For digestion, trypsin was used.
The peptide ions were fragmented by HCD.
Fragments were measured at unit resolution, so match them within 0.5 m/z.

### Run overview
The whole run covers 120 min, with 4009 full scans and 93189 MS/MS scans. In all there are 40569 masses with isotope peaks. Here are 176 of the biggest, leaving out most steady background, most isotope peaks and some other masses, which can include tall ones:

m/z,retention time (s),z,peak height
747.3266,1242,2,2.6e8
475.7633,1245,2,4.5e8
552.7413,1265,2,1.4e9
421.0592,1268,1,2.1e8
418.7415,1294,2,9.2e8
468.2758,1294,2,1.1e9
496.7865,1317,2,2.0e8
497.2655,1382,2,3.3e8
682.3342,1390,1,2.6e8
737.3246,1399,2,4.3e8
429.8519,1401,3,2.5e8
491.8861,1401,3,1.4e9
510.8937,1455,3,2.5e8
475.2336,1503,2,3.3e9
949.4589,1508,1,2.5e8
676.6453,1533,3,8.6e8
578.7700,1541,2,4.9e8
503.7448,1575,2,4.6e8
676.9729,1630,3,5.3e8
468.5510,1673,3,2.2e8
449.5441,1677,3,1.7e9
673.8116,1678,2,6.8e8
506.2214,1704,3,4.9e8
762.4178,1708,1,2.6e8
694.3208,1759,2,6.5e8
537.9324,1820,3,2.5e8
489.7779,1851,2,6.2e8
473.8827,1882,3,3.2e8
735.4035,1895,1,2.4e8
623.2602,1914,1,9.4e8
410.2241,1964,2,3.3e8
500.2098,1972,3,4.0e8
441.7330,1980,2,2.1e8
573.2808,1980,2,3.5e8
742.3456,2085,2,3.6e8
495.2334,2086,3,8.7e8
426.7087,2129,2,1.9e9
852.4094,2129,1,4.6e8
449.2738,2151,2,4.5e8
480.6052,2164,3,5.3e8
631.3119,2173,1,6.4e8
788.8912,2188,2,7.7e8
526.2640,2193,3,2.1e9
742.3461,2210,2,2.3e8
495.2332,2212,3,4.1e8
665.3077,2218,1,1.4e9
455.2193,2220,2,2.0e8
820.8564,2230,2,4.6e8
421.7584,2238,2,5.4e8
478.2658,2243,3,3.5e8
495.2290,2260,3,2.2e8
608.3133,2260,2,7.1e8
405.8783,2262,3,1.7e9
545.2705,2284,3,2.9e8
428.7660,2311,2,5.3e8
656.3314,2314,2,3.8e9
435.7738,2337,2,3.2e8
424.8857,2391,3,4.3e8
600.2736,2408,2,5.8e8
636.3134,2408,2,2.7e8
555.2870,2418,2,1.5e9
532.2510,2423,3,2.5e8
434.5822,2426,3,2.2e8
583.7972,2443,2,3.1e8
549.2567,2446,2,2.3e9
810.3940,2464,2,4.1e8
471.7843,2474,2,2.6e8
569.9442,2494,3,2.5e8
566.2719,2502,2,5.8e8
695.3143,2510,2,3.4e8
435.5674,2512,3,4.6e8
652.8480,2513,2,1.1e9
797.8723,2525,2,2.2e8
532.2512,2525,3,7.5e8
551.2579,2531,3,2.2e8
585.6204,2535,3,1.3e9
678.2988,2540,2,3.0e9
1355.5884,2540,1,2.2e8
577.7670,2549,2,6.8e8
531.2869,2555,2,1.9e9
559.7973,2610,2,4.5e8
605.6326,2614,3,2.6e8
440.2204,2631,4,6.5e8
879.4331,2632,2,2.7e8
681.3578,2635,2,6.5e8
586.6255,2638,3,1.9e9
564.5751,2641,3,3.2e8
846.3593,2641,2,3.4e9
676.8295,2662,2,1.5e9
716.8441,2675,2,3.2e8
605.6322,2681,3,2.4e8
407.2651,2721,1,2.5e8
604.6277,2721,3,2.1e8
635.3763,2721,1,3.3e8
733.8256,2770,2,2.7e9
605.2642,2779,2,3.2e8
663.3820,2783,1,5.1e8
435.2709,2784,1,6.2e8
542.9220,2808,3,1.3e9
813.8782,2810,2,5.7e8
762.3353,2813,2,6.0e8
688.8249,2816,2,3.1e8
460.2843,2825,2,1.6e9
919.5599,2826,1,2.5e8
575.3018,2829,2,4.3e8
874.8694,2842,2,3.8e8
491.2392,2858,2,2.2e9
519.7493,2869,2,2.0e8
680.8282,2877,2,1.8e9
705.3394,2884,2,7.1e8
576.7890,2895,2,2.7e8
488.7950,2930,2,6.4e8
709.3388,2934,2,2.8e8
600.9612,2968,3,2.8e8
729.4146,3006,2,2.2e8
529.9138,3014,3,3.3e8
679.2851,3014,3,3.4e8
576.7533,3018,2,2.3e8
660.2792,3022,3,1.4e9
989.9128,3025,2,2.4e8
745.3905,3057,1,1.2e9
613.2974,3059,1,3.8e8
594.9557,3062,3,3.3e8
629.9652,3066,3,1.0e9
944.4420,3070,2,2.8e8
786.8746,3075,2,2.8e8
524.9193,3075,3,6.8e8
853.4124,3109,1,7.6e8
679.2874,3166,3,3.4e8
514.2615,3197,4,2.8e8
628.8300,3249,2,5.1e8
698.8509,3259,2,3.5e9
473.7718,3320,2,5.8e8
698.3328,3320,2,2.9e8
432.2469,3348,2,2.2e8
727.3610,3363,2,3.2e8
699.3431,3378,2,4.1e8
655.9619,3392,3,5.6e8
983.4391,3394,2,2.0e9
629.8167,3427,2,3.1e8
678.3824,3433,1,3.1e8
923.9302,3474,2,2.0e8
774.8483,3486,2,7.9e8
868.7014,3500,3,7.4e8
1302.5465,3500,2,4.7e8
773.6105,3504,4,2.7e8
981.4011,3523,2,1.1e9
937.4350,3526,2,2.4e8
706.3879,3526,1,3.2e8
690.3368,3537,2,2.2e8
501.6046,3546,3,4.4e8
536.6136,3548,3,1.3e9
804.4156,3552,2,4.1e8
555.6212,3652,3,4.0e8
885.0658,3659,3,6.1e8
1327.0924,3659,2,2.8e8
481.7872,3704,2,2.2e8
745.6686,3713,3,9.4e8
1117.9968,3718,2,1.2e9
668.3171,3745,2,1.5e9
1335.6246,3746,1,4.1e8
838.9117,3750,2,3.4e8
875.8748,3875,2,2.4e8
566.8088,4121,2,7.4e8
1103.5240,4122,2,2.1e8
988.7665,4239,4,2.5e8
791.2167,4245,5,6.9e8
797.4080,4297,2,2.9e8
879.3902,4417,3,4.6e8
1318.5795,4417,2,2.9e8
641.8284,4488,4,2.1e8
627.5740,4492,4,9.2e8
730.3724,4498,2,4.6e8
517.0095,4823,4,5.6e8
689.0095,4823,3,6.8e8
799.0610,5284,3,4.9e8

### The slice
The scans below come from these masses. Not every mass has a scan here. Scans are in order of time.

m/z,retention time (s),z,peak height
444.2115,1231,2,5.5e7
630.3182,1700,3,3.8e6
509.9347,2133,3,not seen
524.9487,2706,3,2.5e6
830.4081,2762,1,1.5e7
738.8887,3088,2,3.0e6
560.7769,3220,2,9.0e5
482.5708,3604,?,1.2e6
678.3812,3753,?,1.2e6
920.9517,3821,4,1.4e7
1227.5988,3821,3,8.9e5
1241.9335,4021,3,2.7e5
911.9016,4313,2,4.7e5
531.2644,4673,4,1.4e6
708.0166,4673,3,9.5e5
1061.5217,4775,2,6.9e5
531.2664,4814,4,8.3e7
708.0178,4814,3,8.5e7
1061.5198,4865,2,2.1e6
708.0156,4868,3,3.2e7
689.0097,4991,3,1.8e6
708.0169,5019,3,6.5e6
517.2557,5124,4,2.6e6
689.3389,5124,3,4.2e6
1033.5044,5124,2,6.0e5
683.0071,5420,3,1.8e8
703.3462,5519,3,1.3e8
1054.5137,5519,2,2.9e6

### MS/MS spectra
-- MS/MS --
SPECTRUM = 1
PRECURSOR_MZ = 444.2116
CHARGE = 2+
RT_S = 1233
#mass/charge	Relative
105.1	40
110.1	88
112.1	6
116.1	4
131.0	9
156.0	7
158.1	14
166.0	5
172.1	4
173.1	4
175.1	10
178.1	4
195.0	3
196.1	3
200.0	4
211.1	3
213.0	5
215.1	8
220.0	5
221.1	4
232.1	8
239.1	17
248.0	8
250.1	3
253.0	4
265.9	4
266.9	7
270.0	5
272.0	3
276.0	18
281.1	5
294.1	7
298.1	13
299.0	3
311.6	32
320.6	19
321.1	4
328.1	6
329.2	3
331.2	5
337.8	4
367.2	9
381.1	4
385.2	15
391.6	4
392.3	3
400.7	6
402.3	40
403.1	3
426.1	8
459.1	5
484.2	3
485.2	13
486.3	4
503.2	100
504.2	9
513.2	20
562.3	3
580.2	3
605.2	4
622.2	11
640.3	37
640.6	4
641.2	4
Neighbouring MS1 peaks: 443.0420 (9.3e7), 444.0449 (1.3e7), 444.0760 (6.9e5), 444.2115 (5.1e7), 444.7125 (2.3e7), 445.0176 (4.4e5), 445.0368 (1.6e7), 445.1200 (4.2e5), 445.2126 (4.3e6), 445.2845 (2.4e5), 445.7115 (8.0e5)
Match: SC[Carbamidomethyl]HTGLGR
How sure: low, 55%
Not ruled out: SC[Carbamidomethyl]HTAVGR (very low, 35%)
More than one peptide fits the precursor and some of the fragments.
Identified fragments under the best match: {"175.1": "y1", "232.1": "y2", "402.3": "y4", "503.2": "y5", "640.3": "y6", "320.6": "y6++", "248.0": "b2", "385.2": "b3", "158.1": "y1-NH3", "215.1": "y2-NH3", "328.1": "y3-NH3", "485.2": "y5-H2O", "367.2": "b3-H2O", "220.0": "a2", "110.1": "immonium H", "403.1": "y4 iso1", "504.2": "y5 iso1"}

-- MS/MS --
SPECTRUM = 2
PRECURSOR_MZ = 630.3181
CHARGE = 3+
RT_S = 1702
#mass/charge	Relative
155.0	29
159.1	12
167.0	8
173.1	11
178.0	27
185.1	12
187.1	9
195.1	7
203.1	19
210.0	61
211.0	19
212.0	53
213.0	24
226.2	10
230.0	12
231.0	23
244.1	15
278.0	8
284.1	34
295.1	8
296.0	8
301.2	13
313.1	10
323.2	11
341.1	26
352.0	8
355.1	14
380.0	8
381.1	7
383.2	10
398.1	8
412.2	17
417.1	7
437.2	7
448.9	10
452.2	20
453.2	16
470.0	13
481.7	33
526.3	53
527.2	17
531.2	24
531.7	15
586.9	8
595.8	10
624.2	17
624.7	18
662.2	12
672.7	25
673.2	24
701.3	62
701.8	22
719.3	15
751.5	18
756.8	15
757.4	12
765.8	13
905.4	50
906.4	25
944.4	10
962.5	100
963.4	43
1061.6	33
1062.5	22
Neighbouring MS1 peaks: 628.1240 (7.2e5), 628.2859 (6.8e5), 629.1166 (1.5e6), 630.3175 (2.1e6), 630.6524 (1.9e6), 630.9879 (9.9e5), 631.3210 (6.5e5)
Match: GATEEGPGEVGPGPKPGAGPK
How sure: high, 99%
Identified fragments: {"244.1": "y2", "301.2": "y3", "526.3": "y6", "751.5": "y8", "905.4": "y10", "962.5": "y11", "481.7": "y11++", "1061.6": "y12", "531.2": "y12++", "595.8": "y13++", "672.7": "y15++", "701.3": "y16++", "765.8": "y17++", "230.0": "b3", "284.1": "y3-NH3", "412.2": "y5-NH3", "212.0": "b3-H2O", "906.4": "y10 iso1", "963.4": "y11 iso1", "1062.5": "y12 iso1"}

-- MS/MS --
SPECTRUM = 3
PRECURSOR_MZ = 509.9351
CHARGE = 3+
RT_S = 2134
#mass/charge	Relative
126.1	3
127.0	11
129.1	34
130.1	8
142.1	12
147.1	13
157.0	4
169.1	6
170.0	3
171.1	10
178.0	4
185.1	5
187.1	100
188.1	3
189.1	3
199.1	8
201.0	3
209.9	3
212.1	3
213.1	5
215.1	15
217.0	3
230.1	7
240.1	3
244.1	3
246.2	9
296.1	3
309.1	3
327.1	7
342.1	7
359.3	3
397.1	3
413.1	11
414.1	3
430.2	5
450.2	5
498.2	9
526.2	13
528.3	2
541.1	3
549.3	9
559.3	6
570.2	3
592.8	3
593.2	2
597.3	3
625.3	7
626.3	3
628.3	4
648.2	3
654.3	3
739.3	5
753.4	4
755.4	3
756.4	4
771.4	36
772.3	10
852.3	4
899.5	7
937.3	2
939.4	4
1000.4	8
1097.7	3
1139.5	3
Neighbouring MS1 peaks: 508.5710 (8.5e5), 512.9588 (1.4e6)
Match: DVESPTKPDEALVK
How sure: high, 99%
Identified fragments: {"147.1": "y1", "246.2": "y2", "359.3": "y3", "430.2": "y4", "559.3": "y5", "771.4": "y7", "899.5": "y8", "450.2": "y8++", "1000.4": "y9", "1097.7": "y10", "549.3": "y10++", "592.8": "y11++", "215.1": "b2", "528.3": "b5", "129.1": "y1-H2O", "753.4": "y7-H2O", "413.1": "b4-H2O", "739.3": "b7-H2O", "187.1": "a2", "414.1": "b4-H2O iso1", "772.3": "y7 iso1"}

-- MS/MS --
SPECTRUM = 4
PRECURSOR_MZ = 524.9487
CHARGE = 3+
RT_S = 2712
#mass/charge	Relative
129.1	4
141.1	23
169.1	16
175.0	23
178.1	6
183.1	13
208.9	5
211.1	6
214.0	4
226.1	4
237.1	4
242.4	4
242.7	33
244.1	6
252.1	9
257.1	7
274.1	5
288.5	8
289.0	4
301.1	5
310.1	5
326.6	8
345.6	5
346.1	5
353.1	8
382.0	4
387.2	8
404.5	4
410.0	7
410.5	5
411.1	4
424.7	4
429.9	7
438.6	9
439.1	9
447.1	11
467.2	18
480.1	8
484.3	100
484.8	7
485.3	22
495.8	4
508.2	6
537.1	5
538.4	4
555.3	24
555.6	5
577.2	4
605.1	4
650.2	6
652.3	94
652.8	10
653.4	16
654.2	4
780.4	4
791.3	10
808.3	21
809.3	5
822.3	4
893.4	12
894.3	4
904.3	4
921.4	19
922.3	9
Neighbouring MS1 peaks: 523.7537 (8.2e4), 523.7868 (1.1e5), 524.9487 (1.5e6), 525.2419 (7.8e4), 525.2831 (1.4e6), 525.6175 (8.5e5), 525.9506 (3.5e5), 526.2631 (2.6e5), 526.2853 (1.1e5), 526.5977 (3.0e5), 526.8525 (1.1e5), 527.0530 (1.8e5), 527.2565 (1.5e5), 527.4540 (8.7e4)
Match: C[Carbamidomethyl]KVHN[Ammonia-loss]EGLPAPIVR
How sure: low, 45%
Identified fragments: {"175.0": "y1", "274.1": "y2", "387.2": "y3", "484.3": "y4", "242.7": "y4++", "555.3": "y5", "652.3": "y6", "289.0": "b2", "808.3": "b7", "921.4": "b8", "257.1": "y2-NH3", "791.3": "b7-NH3", "809.3": "b7 iso1", "922.3": "b8 iso1"}

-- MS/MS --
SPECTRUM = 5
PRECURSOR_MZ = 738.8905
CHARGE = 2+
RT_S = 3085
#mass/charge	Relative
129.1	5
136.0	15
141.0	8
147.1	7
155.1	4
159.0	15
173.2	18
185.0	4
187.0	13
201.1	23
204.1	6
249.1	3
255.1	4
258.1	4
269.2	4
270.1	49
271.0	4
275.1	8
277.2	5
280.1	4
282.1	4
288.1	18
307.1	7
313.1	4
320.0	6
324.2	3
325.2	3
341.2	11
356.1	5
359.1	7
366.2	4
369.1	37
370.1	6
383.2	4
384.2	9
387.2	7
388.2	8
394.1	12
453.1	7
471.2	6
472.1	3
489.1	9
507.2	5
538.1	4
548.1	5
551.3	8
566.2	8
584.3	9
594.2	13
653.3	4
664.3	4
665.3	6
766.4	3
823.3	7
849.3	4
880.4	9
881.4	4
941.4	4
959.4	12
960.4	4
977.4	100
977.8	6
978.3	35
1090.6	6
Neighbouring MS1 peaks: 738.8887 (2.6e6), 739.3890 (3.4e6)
Match: SLSVIPGGTASISC[Carbamidomethyl]K
How sure: high, 99%
Identified fragments: {"147.1": "y1", "307.1": "y2", "394.1": "y3", "507.2": "y4", "594.2": "y5", "665.3": "y6", "766.4": "y7", "384.2": "y7++", "823.3": "y8", "880.4": "y9", "977.4": "y10", "1090.6": "y11", "201.1": "b2", "288.1": "b3", "387.2": "b4", "129.1": "y1-H2O", "959.4": "y10-H2O", "270.1": "b3-H2O", "369.1": "b4-H2O", "173.2": "a2", "359.1": "a4", "489.1": "y10++ or y4-H2O", "370.1": "b4-H2O iso1", "881.4": "y9 iso1"}

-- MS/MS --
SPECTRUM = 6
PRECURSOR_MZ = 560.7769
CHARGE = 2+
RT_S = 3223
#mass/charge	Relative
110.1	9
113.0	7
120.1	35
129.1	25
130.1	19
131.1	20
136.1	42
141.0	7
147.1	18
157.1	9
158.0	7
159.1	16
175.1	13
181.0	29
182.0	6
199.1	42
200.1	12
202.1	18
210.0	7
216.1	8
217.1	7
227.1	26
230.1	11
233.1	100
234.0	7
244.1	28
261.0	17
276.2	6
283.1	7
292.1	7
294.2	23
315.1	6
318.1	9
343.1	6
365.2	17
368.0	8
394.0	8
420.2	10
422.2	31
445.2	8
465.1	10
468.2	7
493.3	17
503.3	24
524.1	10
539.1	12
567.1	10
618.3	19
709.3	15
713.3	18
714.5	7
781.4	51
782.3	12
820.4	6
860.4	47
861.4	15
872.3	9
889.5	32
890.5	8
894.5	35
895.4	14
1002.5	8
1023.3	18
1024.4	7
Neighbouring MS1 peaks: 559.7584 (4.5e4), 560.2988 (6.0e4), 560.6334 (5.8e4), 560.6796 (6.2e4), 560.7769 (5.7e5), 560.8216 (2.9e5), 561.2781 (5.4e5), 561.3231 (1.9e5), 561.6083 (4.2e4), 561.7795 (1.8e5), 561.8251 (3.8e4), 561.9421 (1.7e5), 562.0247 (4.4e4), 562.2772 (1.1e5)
Match: PYFGYAGAFK
How sure: high, 99%
Identified fragments: {"147.1": "y1", "294.2": "y2", "365.2": "y3", "422.2": "y4", "493.3": "y5", "713.3": "y7", "860.4": "y8", "1023.3": "y9", "261.0": "b2", "465.1": "b4", "129.1": "y1-H2O", "276.2": "y2-H2O", "244.1": "b2-NH3", "233.1": "a2", "120.1": "immonium F", "136.1": "immonium Y", "861.4": "y8 iso1", "1024.4": "y9 iso1"}

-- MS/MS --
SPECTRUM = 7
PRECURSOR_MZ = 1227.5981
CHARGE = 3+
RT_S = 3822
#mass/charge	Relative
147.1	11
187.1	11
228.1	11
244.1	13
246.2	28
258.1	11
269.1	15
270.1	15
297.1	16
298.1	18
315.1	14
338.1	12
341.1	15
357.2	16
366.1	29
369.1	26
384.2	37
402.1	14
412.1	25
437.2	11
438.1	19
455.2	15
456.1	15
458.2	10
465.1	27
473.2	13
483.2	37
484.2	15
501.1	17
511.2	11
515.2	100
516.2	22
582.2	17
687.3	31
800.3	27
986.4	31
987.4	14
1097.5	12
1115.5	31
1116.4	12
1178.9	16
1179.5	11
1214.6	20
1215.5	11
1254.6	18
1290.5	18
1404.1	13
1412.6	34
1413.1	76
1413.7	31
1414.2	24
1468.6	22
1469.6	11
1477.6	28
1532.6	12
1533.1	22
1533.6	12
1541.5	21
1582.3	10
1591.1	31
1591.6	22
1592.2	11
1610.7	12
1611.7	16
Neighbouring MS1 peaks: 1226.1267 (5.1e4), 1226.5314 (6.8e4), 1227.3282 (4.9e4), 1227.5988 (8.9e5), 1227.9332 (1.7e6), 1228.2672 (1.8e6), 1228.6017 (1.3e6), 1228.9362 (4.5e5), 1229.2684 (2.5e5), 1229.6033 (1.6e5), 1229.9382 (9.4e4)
Match: EGGASVVQEPELEGSRQELDVEKVEGELGDGPDVK
How sure: high, 99%
Identified fragments: {"147.1": "y1", "246.2": "y2", "458.2": "y4", "515.2": "y5", "258.1": "y5++", "687.3": "y7", "800.3": "y8", "986.4": "y10", "1115.5": "y11", "1214.6": "y12", "1413.1": "y26++", "1477.6": "y27++", "1541.5": "y28++", "1591.1": "y29++", "187.1": "b2", "244.1": "b3", "315.1": "b4", "402.1": "b5", "501.1": "b6", "228.1": "y2-H2O", "297.1": "b4-H2O", "384.2": "b5-H2O", "483.2": "b6-H2O", "582.2": "b7-H2O", "473.2": "a6", "484.2": "b6-H2O iso1", "516.2": "y5 iso1", "987.4": "y10 iso1", "1116.4": "y11 iso1", "1215.5": "y12 iso1"}

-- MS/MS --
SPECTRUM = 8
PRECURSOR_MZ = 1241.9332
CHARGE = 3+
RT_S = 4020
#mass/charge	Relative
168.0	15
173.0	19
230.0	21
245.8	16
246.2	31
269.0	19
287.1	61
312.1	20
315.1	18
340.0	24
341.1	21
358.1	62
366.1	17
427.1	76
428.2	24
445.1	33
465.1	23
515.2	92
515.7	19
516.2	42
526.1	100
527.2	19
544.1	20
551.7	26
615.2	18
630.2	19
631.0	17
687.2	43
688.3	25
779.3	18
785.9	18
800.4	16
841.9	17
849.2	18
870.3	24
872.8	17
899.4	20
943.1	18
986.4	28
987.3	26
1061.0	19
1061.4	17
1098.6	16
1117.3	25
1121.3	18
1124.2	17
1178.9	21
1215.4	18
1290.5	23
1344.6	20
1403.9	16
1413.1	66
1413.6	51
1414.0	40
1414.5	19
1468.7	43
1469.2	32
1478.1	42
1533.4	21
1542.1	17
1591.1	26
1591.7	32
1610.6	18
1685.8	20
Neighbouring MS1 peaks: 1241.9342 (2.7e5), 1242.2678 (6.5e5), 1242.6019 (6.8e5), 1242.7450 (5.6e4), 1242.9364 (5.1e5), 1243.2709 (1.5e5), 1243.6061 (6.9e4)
Relative to scan 7, this peptide measures about 43.01 Da heavier. Shared peaks include that scan's y2, y5, y7, y8, y10, y26++ and y29++. Shifted by that mass: that scan's b2 to 230.0, b3 to 287.1, b4 to 358.1, b5 to 445.1, b6 to 544.1.
Match: [Carbamyl]-EGGASVVQEPELEGSRQELDVEKVEGELGDGPDVK
How sure: fairly high, 90%
Identified fragments: {"246.2": "y2", "515.2": "y5", "630.2": "y6", "687.2": "y7", "800.4": "y8", "986.4": "y10", "785.9": "y15++", "1685.8": "y16", "1413.1": "y26++", "1591.1": "y29++", "1061.0": "y29+++", "173.0": "b1", "230.0": "b2", "287.1": "b3", "358.1": "b4", "445.1": "b5", "544.1": "b6", "899.4": "b17++", "1403.9": "y26-H2O++", "269.0": "b3-H2O", "340.0": "b4-H2O", "427.1": "b5-H2O", "526.1": "b6-H2O", "1178.9": "y22++ or y34-H2O+++", "428.2": "b5-H2O iso1", "527.2": "b6-H2O iso1", "688.3": "y7 iso1"}

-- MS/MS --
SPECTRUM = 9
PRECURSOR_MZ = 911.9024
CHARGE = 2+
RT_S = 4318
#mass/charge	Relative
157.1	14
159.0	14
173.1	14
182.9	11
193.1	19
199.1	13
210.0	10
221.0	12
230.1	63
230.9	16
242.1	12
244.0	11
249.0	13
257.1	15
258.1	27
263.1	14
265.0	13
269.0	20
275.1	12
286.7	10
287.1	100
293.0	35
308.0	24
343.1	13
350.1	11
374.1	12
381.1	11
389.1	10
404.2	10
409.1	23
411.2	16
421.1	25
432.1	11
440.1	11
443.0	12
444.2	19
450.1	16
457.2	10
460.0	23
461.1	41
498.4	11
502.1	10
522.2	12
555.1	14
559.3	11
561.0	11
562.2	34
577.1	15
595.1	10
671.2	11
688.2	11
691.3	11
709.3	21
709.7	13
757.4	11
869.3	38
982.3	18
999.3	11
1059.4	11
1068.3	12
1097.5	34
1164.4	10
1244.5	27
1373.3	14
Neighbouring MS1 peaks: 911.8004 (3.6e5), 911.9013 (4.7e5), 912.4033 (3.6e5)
Match: [Carbamyl]-DAGYEFDIC[Carbamidomethyl]FTSVQK
How sure: fairly high, 85%
Identified fragments: {"275.1": "y2", "374.1": "y3", "461.1": "y4", "562.2": "y5", "709.3": "y6", "869.3": "y7", "982.3": "y8", "1097.5": "y9", "1244.5": "y10", "159.0": "b1", "230.1": "b2", "287.1": "b3", "450.1": "b4", "257.1": "y2-H2O", "691.3": "y6-H2O", "269.0": "b3-H2O", "432.1": "b4-H2O"}

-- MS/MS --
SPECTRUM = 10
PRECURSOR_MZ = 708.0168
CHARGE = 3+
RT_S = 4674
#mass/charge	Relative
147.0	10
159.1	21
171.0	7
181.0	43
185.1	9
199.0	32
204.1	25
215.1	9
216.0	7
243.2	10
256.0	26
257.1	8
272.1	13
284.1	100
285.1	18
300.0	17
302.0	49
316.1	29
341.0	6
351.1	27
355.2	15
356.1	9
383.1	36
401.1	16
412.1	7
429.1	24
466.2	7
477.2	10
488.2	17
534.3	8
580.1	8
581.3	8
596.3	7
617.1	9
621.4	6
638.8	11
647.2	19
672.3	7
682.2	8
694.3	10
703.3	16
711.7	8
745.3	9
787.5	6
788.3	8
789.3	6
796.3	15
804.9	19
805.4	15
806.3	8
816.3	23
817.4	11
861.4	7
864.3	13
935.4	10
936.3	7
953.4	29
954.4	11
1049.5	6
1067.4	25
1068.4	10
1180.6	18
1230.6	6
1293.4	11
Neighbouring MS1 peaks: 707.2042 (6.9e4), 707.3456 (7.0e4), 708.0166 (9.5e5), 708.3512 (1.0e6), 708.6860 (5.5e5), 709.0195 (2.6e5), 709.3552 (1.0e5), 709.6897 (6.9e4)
Match: [Carbamidomethyl]-EDVIWELLNHAQEHFGK
How sure: very low, 25%
Not ruled out: ED[Carbamidomethyl]VIWELLNHAQEHFGK (very low, 25%); E[Carbamidomethyl]DVIWELLNHAQEHFGK (very low, 20%)
Same sequence; the site is what is uncertain.
Identified fragments under the best match: {"147.0": "y1", "204.1": "y2", "351.1": "y3", "488.2": "y4", "617.1": "y5", "745.3": "y6", "816.3": "y7", "953.4": "y8", "477.2": "y8++", "1067.4": "y9", "534.3": "y9++", "1180.6": "y10", "647.2": "y11++", "711.7": "y12++", "804.9": "y13++", "861.4": "y14++", "302.0": "b2", "401.1": "b3", "935.4": "y8-H2O", "1049.5": "y9-H2O", "284.1": "b2-H2O", "383.1": "b3-H2O", "682.2": "b5-H2O", "672.3": "a5", "159.1": "immonium W", "817.4": "y7 iso1", "954.4": "y8 iso1", "1068.4": "y9 iso1"}

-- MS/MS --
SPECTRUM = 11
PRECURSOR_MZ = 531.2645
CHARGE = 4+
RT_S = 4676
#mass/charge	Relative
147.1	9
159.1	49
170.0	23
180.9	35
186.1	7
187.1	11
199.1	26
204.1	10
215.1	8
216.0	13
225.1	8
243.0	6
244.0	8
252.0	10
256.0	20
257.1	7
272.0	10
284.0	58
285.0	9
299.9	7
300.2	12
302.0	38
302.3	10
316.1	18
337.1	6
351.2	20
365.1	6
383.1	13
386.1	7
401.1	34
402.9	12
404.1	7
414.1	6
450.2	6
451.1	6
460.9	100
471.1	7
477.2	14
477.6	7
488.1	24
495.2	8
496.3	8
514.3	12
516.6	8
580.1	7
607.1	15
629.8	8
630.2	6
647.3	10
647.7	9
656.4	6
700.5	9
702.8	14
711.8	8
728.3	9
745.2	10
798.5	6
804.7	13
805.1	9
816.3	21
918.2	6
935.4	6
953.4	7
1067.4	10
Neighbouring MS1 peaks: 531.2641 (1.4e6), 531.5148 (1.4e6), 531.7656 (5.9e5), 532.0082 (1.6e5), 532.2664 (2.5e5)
Match: ED[Carbamidomethyl]VIWELLNHAQEHFGK
How sure: very low, 30%
Not ruled out: E[Carbamidomethyl]DVIWELLNHAQEHFGK (very low, 25%); [Carbamidomethyl]-EDVIWELLNHAQEHFGK (very low, 20%)
Same sequence; the site is what is uncertain.
Identified fragments under the best match: {"147.1": "y1", "204.1": "y2", "351.2": "y3", "488.1": "y4", "745.2": "y6", "816.3": "y7", "953.4": "y8", "477.2": "y8++", "1067.4": "y9", "647.3": "y11++", "711.8": "y12++", "804.7": "y13++", "302.0": "b2", "401.1": "b3", "514.3": "b4", "186.1": "y2-H2O", "187.1": "y2-NH3", "471.1": "y4-NH3", "728.3": "y6-NH3", "935.4": "y8-H2O", "702.8": "y12-H2O++", "284.0": "b2-H2O", "383.1": "b3-H2O", "496.3": "b4-H2O", "159.1": "immonium W"}

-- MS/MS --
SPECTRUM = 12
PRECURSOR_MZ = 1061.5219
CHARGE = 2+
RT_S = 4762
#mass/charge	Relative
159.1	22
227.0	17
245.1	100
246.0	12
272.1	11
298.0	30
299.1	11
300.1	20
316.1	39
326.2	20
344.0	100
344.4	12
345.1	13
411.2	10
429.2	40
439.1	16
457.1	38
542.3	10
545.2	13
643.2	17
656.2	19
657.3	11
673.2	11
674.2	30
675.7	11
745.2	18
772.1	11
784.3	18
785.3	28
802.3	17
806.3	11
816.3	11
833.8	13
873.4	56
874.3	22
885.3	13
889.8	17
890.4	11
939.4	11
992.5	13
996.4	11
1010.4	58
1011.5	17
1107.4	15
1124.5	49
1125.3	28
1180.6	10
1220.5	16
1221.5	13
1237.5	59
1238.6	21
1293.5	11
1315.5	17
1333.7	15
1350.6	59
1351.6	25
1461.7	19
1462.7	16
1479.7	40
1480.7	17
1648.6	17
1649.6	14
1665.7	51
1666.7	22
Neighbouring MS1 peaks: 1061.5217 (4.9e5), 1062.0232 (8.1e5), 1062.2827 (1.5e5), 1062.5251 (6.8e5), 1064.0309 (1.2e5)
Match: EDVIWELLNHAQEH[Carbamidomethyl]FGK
How sure: medium, 70%
Identified fragments: {"545.2": "y4", "674.2": "y5", "802.3": "y6", "873.4": "y7", "1010.4": "y8", "1124.5": "y9", "1237.5": "y10", "1350.6": "y11", "675.7": "y11++", "1479.7": "y12", "1665.7": "y13", "833.8": "y13++", "889.8": "y14++", "939.4": "y15++", "245.1": "b2", "344.0": "b3", "457.1": "b4", "643.2": "b5", "885.3": "b7", "656.2": "y5-H2O", "784.3": "y6-H2O", "785.3": "y6-NH3", "992.5": "y8-H2O", "1107.4": "y9-NH3", "1220.5": "y10-NH3", "1333.7": "y11-NH3", "1461.7": "y12-H2O", "227.0": "b2-H2O", "326.2": "b3-H2O", "439.1": "b4-H2O", "316.1": "a3", "429.2": "a4", "159.1": "immonium W", "657.3": "y5-H2O iso1", "874.3": "y7 iso1", "1011.5": "y8 iso1", "1125.3": "y9 iso1", "1221.5": "y10-NH3 iso1", "1238.6": "y10 iso1", "1351.6": "y11 iso1", "1480.7": "y12 iso1", "1666.7": "y13 iso1"}

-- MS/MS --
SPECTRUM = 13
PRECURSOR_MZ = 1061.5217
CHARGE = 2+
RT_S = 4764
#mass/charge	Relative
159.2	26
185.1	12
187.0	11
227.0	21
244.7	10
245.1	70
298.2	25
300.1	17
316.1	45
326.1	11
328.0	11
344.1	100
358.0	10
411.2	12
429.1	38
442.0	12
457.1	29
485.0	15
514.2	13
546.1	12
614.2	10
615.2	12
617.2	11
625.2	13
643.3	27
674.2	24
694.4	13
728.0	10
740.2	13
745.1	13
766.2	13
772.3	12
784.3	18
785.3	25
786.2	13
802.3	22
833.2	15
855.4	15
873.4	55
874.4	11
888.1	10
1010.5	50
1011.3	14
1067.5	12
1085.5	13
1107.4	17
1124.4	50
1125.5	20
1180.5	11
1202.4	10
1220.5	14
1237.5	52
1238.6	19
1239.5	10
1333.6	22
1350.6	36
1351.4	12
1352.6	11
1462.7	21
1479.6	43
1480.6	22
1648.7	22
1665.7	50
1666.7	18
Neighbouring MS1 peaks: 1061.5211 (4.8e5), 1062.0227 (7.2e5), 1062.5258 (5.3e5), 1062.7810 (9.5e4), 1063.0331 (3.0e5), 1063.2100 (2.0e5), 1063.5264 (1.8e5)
Match: EDVIWELLNHAQEH[Carbamidomethyl]FGK
How sure: low, 40%
Not ruled out: EDVIWELLNHAQE[Carbamidomethyl]HFGK (very low, 35%)
Same sequence; the site is what is uncertain.
Identified fragments under the best match: {"674.2": "y5", "802.3": "y6", "873.4": "y7", "1010.5": "y8", "1124.4": "y9", "1237.5": "y10", "1350.6": "y11", "1479.6": "y12", "740.2": "y12++", "1665.7": "y13", "245.1": "b2", "344.1": "b3", "457.1": "b4", "643.3": "b5", "772.3": "b6", "187.0": "y2-NH3", "784.3": "y6-H2O", "785.3": "y6-NH3", "855.4": "y7-H2O", "1220.5": "y10-NH3", "1333.6": "y11-NH3", "1462.7": "y12-NH3", "1648.7": "y13-NH3", "227.0": "b2-H2O", "326.1": "b3-H2O", "625.2": "b5-H2O", "316.1": "a3", "429.1": "a4", "615.2": "a5", "159.2": "immonium W", "786.2": "y6-NH3 iso1", "874.4": "y7 iso1", "1011.3": "y8 iso1", "1125.5": "y9 iso1", "1238.6": "y10 iso1", "1351.4": "y11 iso1", "1480.6": "y12 iso1", "1666.7": "y13 iso1"}

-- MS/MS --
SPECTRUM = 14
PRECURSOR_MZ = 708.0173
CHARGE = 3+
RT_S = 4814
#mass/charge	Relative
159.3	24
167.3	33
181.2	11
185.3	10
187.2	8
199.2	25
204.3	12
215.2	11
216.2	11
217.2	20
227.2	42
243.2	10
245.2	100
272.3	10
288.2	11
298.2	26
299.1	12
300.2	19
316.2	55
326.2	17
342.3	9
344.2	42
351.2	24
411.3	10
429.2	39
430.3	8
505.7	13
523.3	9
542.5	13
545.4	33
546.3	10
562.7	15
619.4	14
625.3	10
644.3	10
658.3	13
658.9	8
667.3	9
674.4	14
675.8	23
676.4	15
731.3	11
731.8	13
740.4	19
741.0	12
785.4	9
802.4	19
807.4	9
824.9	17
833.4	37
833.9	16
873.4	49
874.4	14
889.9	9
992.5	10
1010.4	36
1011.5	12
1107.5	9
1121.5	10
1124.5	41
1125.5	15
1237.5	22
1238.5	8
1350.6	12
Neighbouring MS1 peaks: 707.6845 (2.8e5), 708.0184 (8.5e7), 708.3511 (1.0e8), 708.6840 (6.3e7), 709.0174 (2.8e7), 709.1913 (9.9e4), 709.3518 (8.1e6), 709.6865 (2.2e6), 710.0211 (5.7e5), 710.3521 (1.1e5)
Match: EDVIWELLNHAQEH[Carbamidomethyl]FGK
How sure: fairly high, 85%
Identified fragments: {"204.3": "y2", "351.2": "y3", "545.4": "y4", "674.4": "y5", "802.4": "y6", "873.4": "y7", "1010.4": "y8", "505.7": "y8++", "1124.5": "y9", "562.7": "y9++", "1237.5": "y10", "619.4": "y10++", "1350.6": "y11", "675.8": "y11++", "740.4": "y12++", "833.4": "y13++", "889.9": "y14++", "245.2": "b2", "344.2": "b3", "785.4": "y6-NH3", "227.2": "b2-H2O", "326.2": "b3-H2O", "217.2": "a2", "316.2": "a3", "429.2": "a4", "625.3": "b10++ or b5-H2O", "159.3": "immonium W", "546.3": "y4 iso1", "874.4": "y7 iso1", "1011.5": "y8 iso1", "1125.5": "y9 iso1", "1238.5": "y10 iso1"}

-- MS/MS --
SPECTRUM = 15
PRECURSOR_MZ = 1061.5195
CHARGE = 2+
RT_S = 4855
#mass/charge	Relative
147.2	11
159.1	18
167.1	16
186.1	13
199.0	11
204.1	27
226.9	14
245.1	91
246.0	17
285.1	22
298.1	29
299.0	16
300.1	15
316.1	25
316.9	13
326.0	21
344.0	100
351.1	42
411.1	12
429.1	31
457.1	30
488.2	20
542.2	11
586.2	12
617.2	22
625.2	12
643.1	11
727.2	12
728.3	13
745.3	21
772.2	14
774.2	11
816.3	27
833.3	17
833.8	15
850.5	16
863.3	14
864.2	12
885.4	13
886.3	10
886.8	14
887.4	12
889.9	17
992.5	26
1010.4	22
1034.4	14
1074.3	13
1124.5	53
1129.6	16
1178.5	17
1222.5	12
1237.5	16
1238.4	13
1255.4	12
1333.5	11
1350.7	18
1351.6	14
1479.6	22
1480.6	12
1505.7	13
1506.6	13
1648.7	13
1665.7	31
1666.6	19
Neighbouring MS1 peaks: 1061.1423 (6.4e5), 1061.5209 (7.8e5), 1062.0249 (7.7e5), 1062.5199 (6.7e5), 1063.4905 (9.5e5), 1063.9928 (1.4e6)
The same neutral mass as scan 14, in a different charge state. A modification may sit on another residue here, which would move the fragments between the two sites. Recurring here: that scan's y2, y3, y8, y9, y10, y11, y13++ and y14++.
Match: EDVIWELLNH[Carbamidomethyl]AQEHFGK
How sure: fairly high, 90%
Identified fragments: {"147.2": "y1", "204.1": "y2", "351.1": "y3", "488.2": "y4", "617.2": "y5", "745.3": "y6", "816.3": "y7", "1010.4": "y8", "1124.5": "y9", "1237.5": "y10", "1350.7": "y11", "1479.6": "y12", "1665.7": "y13", "833.3": "y13++", "889.9": "y14++", "245.1": "b2", "344.0": "b3", "457.1": "b4", "643.1": "b5", "772.2": "b6", "885.4": "b7", "1505.7": "b12", "186.1": "y2-H2O", "727.2": "y6-H2O", "728.3": "y6-NH3", "1333.5": "y11-NH3", "1648.7": "y13-NH3", "226.9": "b2-H2O", "326.0": "b3-H2O", "625.2": "b5-H2O", "316.1": "a3", "429.1": "a4", "159.1": "immonium W", "1238.4": "y10 iso1", "1351.6": "y11 iso1", "1480.6": "y12 iso1", "1506.6": "b12 iso1", "1666.6": "y13 iso1"}

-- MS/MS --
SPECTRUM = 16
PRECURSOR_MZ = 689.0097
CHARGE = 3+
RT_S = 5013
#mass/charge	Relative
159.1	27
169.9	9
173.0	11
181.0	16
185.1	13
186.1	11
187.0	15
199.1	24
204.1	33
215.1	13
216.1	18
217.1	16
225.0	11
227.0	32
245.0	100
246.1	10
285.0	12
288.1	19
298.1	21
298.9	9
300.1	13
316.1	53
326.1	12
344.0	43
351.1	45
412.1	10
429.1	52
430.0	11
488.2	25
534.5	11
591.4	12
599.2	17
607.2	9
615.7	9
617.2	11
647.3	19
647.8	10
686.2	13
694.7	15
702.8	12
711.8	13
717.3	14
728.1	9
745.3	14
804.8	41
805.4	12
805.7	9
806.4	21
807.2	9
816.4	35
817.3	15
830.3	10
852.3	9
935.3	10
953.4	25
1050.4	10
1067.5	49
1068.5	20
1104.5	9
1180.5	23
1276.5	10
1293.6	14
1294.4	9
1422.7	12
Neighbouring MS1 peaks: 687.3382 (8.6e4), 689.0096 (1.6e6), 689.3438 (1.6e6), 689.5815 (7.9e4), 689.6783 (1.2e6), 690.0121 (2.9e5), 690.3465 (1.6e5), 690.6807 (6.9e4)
Compared with scan 15, this peptide measures about 57.02 Da lighter. Recurring here: scan 15's b2, b3, y2, y3, y4, y5, y6 and y7. Shifted by that mass: that scan's y8 to 953.4, y9 to 1067.5, y10 to 1180.5, y11 to 1293.6, y12 to 1422.7.
Match: EDVIWELLNHAQEHFGK
How sure: high, 99%
Identified fragments: {"204.1": "y2", "351.1": "y3", "488.2": "y4", "617.2": "y5", "745.3": "y6", "816.4": "y7", "953.4": "y8", "1067.5": "y9", "534.5": "y9++", "1180.5": "y10", "1293.6": "y11", "647.3": "y11++", "1422.7": "y12", "711.8": "y12++", "804.8": "y13++", "245.0": "b2", "344.0": "b3", "187.0": "y2-NH3", "599.2": "y5-H2O", "935.3": "y8-H2O", "1050.4": "y9-NH3", "702.8": "y12-H2O++", "227.0": "b2-H2O", "326.1": "b3-H2O", "316.1": "a3", "159.1": "immonium W", "817.3": "y7 iso1", "1068.5": "y9 iso1", "1294.4": "y11 iso1"}

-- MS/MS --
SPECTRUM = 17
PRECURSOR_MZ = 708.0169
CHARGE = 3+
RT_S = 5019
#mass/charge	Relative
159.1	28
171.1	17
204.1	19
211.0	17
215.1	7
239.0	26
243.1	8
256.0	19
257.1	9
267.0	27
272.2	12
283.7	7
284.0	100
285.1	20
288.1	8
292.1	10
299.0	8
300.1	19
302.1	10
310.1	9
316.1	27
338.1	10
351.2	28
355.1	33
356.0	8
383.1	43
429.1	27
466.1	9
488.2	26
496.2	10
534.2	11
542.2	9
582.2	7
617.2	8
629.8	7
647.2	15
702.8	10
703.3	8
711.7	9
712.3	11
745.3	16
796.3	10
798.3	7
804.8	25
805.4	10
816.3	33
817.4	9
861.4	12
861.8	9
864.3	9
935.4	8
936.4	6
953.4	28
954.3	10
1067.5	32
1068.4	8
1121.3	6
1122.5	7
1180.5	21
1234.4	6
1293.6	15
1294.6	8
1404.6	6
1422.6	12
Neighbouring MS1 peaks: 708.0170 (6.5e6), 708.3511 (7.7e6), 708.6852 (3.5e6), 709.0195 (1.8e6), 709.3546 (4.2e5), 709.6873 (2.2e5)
Match: ED[Carbamidomethyl]VIWELLNHAQEHFGK
How sure: very low, 35%
Not ruled out: E[Carbamidomethyl]DVIWELLNHAQEHFGK (very low, 30%); [Carbamidomethyl]-EDVIWELLNHAQEHFGK (very low, 5%)
Same sequence; the site is what is uncertain.
Identified fragments under the best match: {"204.1": "y2", "351.2": "y3", "488.2": "y4", "617.2": "y5", "745.3": "y6", "816.3": "y7", "953.4": "y8", "1067.5": "y9", "534.2": "y9++", "1180.5": "y10", "1293.6": "y11", "647.2": "y11++", "1422.6": "y12", "712.3": "y12++", "804.8": "y13++", "861.4": "y14++", "302.1": "b2", "798.3": "y7-H2O", "935.4": "y8-H2O", "1404.6": "y12-H2O", "284.0": "b2-H2O", "383.1": "b3-H2O", "496.2": "b4-H2O", "159.1": "immonium W", "817.4": "y7 iso1", "954.3": "y8 iso1", "1068.4": "y9 iso1", "1294.6": "y11 iso1"}

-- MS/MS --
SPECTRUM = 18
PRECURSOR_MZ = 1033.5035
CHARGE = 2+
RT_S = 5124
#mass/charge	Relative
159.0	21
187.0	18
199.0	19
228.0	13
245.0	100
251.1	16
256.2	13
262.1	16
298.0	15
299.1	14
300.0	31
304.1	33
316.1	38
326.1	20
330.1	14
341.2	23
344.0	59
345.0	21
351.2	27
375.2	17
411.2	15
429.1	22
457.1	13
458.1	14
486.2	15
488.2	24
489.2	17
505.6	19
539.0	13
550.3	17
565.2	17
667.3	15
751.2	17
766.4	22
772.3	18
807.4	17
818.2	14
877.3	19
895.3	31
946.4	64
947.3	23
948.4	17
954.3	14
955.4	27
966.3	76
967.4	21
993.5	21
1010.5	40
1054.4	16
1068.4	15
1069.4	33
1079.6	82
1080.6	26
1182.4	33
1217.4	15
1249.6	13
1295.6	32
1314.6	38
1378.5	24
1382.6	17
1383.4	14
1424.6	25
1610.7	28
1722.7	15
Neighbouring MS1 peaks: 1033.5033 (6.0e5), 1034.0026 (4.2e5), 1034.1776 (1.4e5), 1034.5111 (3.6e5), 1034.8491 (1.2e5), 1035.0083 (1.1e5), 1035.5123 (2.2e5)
Relative to scan 16, the neutral mass is about 0.99 Da heavier. The peaks in common include that scan's b2, b3, y3 and y4.
Match: EDVIWELLNHAQ[Deamidated]EHFGK
How sure: medium, 80%
Not ruled out: EDVIWELLN[Deamidated]HAQEHFGK (very low, 10%)
Same sequence; the site is what is uncertain.
Identified fragments under the best match: {"351.2": "y3", "488.2": "y4", "954.3": "y8", "1068.4": "y9", "1722.7": "y14", "245.0": "b2", "344.0": "b3", "457.1": "b4", "772.3": "b6", "1249.6": "b10", "187.0": "y2-NH3", "326.1": "b3-H2O", "316.1": "a3", "429.1": "a4", "159.0": "immonium W"}

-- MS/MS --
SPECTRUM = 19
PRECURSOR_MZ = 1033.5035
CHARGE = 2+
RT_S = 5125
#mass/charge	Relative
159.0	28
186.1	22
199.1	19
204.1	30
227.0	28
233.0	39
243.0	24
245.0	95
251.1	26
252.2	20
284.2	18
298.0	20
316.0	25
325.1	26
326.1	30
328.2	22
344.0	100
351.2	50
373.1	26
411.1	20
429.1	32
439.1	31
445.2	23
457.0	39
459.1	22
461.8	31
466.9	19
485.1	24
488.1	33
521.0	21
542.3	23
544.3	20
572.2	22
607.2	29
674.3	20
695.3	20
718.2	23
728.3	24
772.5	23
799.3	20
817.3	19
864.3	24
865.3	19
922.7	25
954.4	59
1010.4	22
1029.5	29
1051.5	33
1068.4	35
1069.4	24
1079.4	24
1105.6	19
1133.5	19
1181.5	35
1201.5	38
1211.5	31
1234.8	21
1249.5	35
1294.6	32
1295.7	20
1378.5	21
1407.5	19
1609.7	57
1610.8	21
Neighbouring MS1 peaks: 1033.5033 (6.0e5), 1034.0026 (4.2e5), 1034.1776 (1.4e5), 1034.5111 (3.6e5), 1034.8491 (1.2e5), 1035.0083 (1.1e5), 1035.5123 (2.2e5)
Relative to scan 16, this peptide measures about 0.99 Da heavier. Shared peaks include scan 16's b2, b3, y2, y3 and y4.
Match: EDVIWELLNHAQ[Deamidated]EHFGK
How sure: fairly high, 95%
Identified fragments: {"204.1": "y2", "351.2": "y3", "488.1": "y4", "817.3": "y7", "954.4": "y8", "1068.4": "y9", "1181.5": "y10", "1294.6": "y11", "1609.7": "y13", "245.0": "b2", "344.0": "b3", "457.0": "b4", "1249.5": "b10", "186.1": "y2-H2O", "728.3": "y6-H2O", "799.3": "y7-H2O", "227.0": "b2-H2O", "326.1": "b3-H2O", "439.1": "b4-H2O", "316.0": "a3", "429.1": "a4", "159.0": "immonium W", "1069.4": "y9 iso1", "1295.7": "y11 iso1", "1610.8": "y13 iso1"}

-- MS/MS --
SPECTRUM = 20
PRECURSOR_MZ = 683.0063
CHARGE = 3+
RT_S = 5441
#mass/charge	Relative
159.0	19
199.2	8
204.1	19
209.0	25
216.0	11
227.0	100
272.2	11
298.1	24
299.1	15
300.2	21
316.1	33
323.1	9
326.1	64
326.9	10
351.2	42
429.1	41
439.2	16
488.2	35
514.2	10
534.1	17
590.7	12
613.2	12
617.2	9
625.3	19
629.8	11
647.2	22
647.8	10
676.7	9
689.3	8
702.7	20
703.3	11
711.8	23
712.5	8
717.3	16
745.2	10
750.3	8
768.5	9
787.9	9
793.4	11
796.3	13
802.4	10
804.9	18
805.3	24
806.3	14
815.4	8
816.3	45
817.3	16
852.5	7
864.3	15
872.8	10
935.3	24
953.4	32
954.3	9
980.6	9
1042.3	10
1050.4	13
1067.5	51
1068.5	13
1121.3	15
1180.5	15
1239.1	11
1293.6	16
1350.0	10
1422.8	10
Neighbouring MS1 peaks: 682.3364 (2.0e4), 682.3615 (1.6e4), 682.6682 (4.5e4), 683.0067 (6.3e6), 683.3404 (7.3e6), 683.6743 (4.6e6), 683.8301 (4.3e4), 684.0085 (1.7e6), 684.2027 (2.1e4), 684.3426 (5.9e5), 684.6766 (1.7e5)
Against scan 16, this peptide measures about 18.01 Da lighter. The peaks in common include that scan's y7, y8, y9, y9++, y10, y11, y11++ and y12++. Moved by the same mass: that scan's b2 to 227.0, b3 to 326.1.
Match: ED[Dehydrated]VIWELLNHAQEHFGK
How sure: medium, 70%
Not ruled out: E[Dehydrated]DVIWELLNHAQEHFGK (very low, 15%)
Same sequence; the site is what is uncertain.
Identified fragments under the best match: {"204.1": "y2", "351.2": "y3", "488.2": "y4", "617.2": "y5", "745.2": "y6", "816.3": "y7", "953.4": "y8", "1067.5": "y9", "534.1": "y9++", "1180.5": "y10", "590.7": "y10++", "1293.6": "y11", "647.2": "y11++", "711.8": "y12++", "805.3": "y13++", "227.0": "b2", "326.1": "b3", "439.2": "b4", "625.3": "b5", "980.6": "b8", "1050.4": "y9-NH3", "852.5": "y14-H2O++", "209.0": "b2-H2O", "199.2": "a2", "298.1": "a3", "159.0": "immonium W", "817.3": "y7 iso1", "954.3": "y8 iso1", "1068.5": "y9 iso1"}

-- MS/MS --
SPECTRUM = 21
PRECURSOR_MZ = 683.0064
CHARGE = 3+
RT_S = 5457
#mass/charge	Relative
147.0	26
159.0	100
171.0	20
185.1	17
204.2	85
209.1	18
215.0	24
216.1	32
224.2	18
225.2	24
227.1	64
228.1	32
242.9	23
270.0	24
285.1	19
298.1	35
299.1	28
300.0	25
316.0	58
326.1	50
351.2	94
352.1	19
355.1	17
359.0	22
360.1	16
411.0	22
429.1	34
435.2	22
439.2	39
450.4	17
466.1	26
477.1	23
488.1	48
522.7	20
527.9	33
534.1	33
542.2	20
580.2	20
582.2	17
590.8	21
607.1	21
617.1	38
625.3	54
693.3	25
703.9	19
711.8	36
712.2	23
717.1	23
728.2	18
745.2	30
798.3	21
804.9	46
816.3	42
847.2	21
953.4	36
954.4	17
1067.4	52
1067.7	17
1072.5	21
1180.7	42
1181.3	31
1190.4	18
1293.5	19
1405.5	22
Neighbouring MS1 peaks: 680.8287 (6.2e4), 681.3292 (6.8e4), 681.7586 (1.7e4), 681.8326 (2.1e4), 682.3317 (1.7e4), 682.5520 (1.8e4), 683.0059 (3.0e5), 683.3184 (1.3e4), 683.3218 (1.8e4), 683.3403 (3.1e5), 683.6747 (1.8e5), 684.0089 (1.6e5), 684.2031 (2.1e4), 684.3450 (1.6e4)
Relative to scan 16, the neutral mass is about 18.01 Da lighter. Recurring here: scan 16's y7, y8, y9, y9++, y10, y11, y12++ and y13++. Moved by the same mass: scan 16's b2 to 227.1, b3 to 326.1.
Match: ED[Dehydrated]VIWELLNHAQEHFGK
How sure: medium, 70%
Not ruled out: E[Dehydrated]DVIWELLNHAQEHFGK (very low, 15%)
Same sequence; the site is what is uncertain.
Identified fragments under the best match: {"147.0": "y1", "204.2": "y2", "351.2": "y3", "488.1": "y4", "617.1": "y5", "745.2": "y6", "816.3": "y7", "953.4": "y8", "477.1": "y8++", "1067.4": "y9", "534.1": "y9++", "1180.7": "y10", "590.8": "y10++", "1293.5": "y11", "711.8": "y12++", "804.9": "y13++", "227.1": "b2", "326.1": "b3", "439.2": "b4", "625.3": "b5", "728.2": "y6-NH3", "798.3": "y7-H2O", "209.1": "b2-H2O", "298.1": "a3", "607.1": "b5-H2O or b10-H2O++", "159.0": "immonium W", "352.1": "y3 iso1", "954.4": "y8 iso1"}

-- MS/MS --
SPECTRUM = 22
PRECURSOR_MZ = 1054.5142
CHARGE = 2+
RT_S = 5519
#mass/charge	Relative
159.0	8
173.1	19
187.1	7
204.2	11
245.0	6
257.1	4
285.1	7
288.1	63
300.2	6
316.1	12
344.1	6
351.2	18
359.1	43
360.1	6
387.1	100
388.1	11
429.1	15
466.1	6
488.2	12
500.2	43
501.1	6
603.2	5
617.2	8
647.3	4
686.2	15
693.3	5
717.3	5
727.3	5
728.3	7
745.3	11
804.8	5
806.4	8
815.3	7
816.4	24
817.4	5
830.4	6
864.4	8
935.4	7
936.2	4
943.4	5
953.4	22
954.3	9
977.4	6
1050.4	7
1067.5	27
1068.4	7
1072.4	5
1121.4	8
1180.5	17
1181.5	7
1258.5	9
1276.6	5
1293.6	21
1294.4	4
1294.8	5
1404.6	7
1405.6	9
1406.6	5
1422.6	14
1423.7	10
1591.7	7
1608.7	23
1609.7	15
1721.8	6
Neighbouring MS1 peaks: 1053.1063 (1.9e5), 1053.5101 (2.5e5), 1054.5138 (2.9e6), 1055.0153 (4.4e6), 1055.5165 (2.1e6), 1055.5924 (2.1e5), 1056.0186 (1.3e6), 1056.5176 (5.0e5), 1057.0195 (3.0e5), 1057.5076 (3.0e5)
Relative to scan 15, the neutral mass is about 14.01 Da lighter. Shared peaks include scan 15's y2, y3, y4, y5, y6 and y7.
Match: [Carbamyl]-EDVIWELLNHAQEHFGK
How sure: fairly high, 90%
Identified fragments: {"204.2": "y2", "351.2": "y3", "488.2": "y4", "617.2": "y5", "745.3": "y6", "816.4": "y7", "953.4": "y8", "1067.5": "y9", "1180.5": "y10", "1293.6": "y11", "1422.6": "y12", "1608.7": "y13", "804.8": "y13++", "1721.8": "y14", "173.1": "b1", "288.1": "b2", "387.1": "b3", "500.2": "b4", "686.2": "b5", "815.3": "b6", "187.1": "y2-NH3", "727.3": "y6-H2O", "728.3": "y6-NH3", "935.4": "y8-H2O", "1050.4": "y9-NH3", "1276.6": "y11-NH3", "1404.6": "y12-H2O", "1405.6": "y12-NH3", "1591.7": "y13-NH3", "359.1": "a3", "159.0": "immonium W", "388.1": "b3 iso1", "501.1": "b4 iso1", "817.4": "y7 iso1", "936.2": "y8-H2O iso1", "954.3": "y8 iso1", "1068.4": "y9 iso1", "1181.5": "y10 iso1", "1294.4": "y11 iso1", "1406.6": "y12-NH3 iso1", "1423.7": "y12 iso1", "1609.7": "y13 iso1"}

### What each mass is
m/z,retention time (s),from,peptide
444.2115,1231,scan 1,SC[Carbamidomethyl]HTGLGR (uncertain)
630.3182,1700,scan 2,GATEEGPGEVGPGPKPGAGPK
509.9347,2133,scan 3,DVESPTKPDEALVK
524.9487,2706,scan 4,C[Carbamidomethyl]KVHN[Ammonia-loss]EGLPAPIVR (only a guess)
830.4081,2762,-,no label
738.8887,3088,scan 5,SLSVIPGGTASISC[Carbamidomethyl]K
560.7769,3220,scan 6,PYFGYAGAFK
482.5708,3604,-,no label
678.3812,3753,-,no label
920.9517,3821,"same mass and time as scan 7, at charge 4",EGGASVVQEPELEGSRQELDVEKVEGELGDGPDVK
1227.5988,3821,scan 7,EGGASVVQEPELEGSRQELDVEKVEGELGDGPDVK
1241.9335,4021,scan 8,[Carbamyl]-EGGASVVQEPELEGSRQELDVEKVEGELGDGPDVK
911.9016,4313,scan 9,[Carbamyl]-DAGYEFDIC[Carbamidomethyl]FTSVQK
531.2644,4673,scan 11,ED[Carbamidomethyl]VIWELLNHAQEHFGK (only a guess)
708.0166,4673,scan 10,[Carbamidomethyl]-EDVIWELLNHAQEHFGK (only a guess)
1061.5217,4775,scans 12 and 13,EDVIWELLNHAQEH[Carbamidomethyl]FGK (uncertain)
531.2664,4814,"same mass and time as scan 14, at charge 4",EDVIWELLNHAQEH[Carbamidomethyl]FGK
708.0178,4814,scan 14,EDVIWELLNHAQEH[Carbamidomethyl]FGK
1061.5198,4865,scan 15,EDVIWELLNH[Carbamidomethyl]AQEHFGK
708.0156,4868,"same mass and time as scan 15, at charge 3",EDVIWELLNH[Carbamidomethyl]AQEHFGK
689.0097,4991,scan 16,EDVIWELLNHAQEHFGK
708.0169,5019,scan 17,ED[Carbamidomethyl]VIWELLNHAQEHFGK (only a guess)
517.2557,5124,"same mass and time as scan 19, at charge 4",EDVIWELLNHAQ[Deamidated]EHFGK
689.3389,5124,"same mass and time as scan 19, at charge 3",EDVIWELLNHAQ[Deamidated]EHFGK
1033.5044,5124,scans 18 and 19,EDVIWELLNHAQ[Deamidated]EHFGK
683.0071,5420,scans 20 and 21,ED[Dehydrated]VIWELLNHAQEHFGK (site uncertain)
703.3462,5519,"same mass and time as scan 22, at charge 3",[Carbamyl]-EDVIWELLNHAQEHFGK
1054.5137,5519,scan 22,[Carbamyl]-EDVIWELLNHAQEHFGK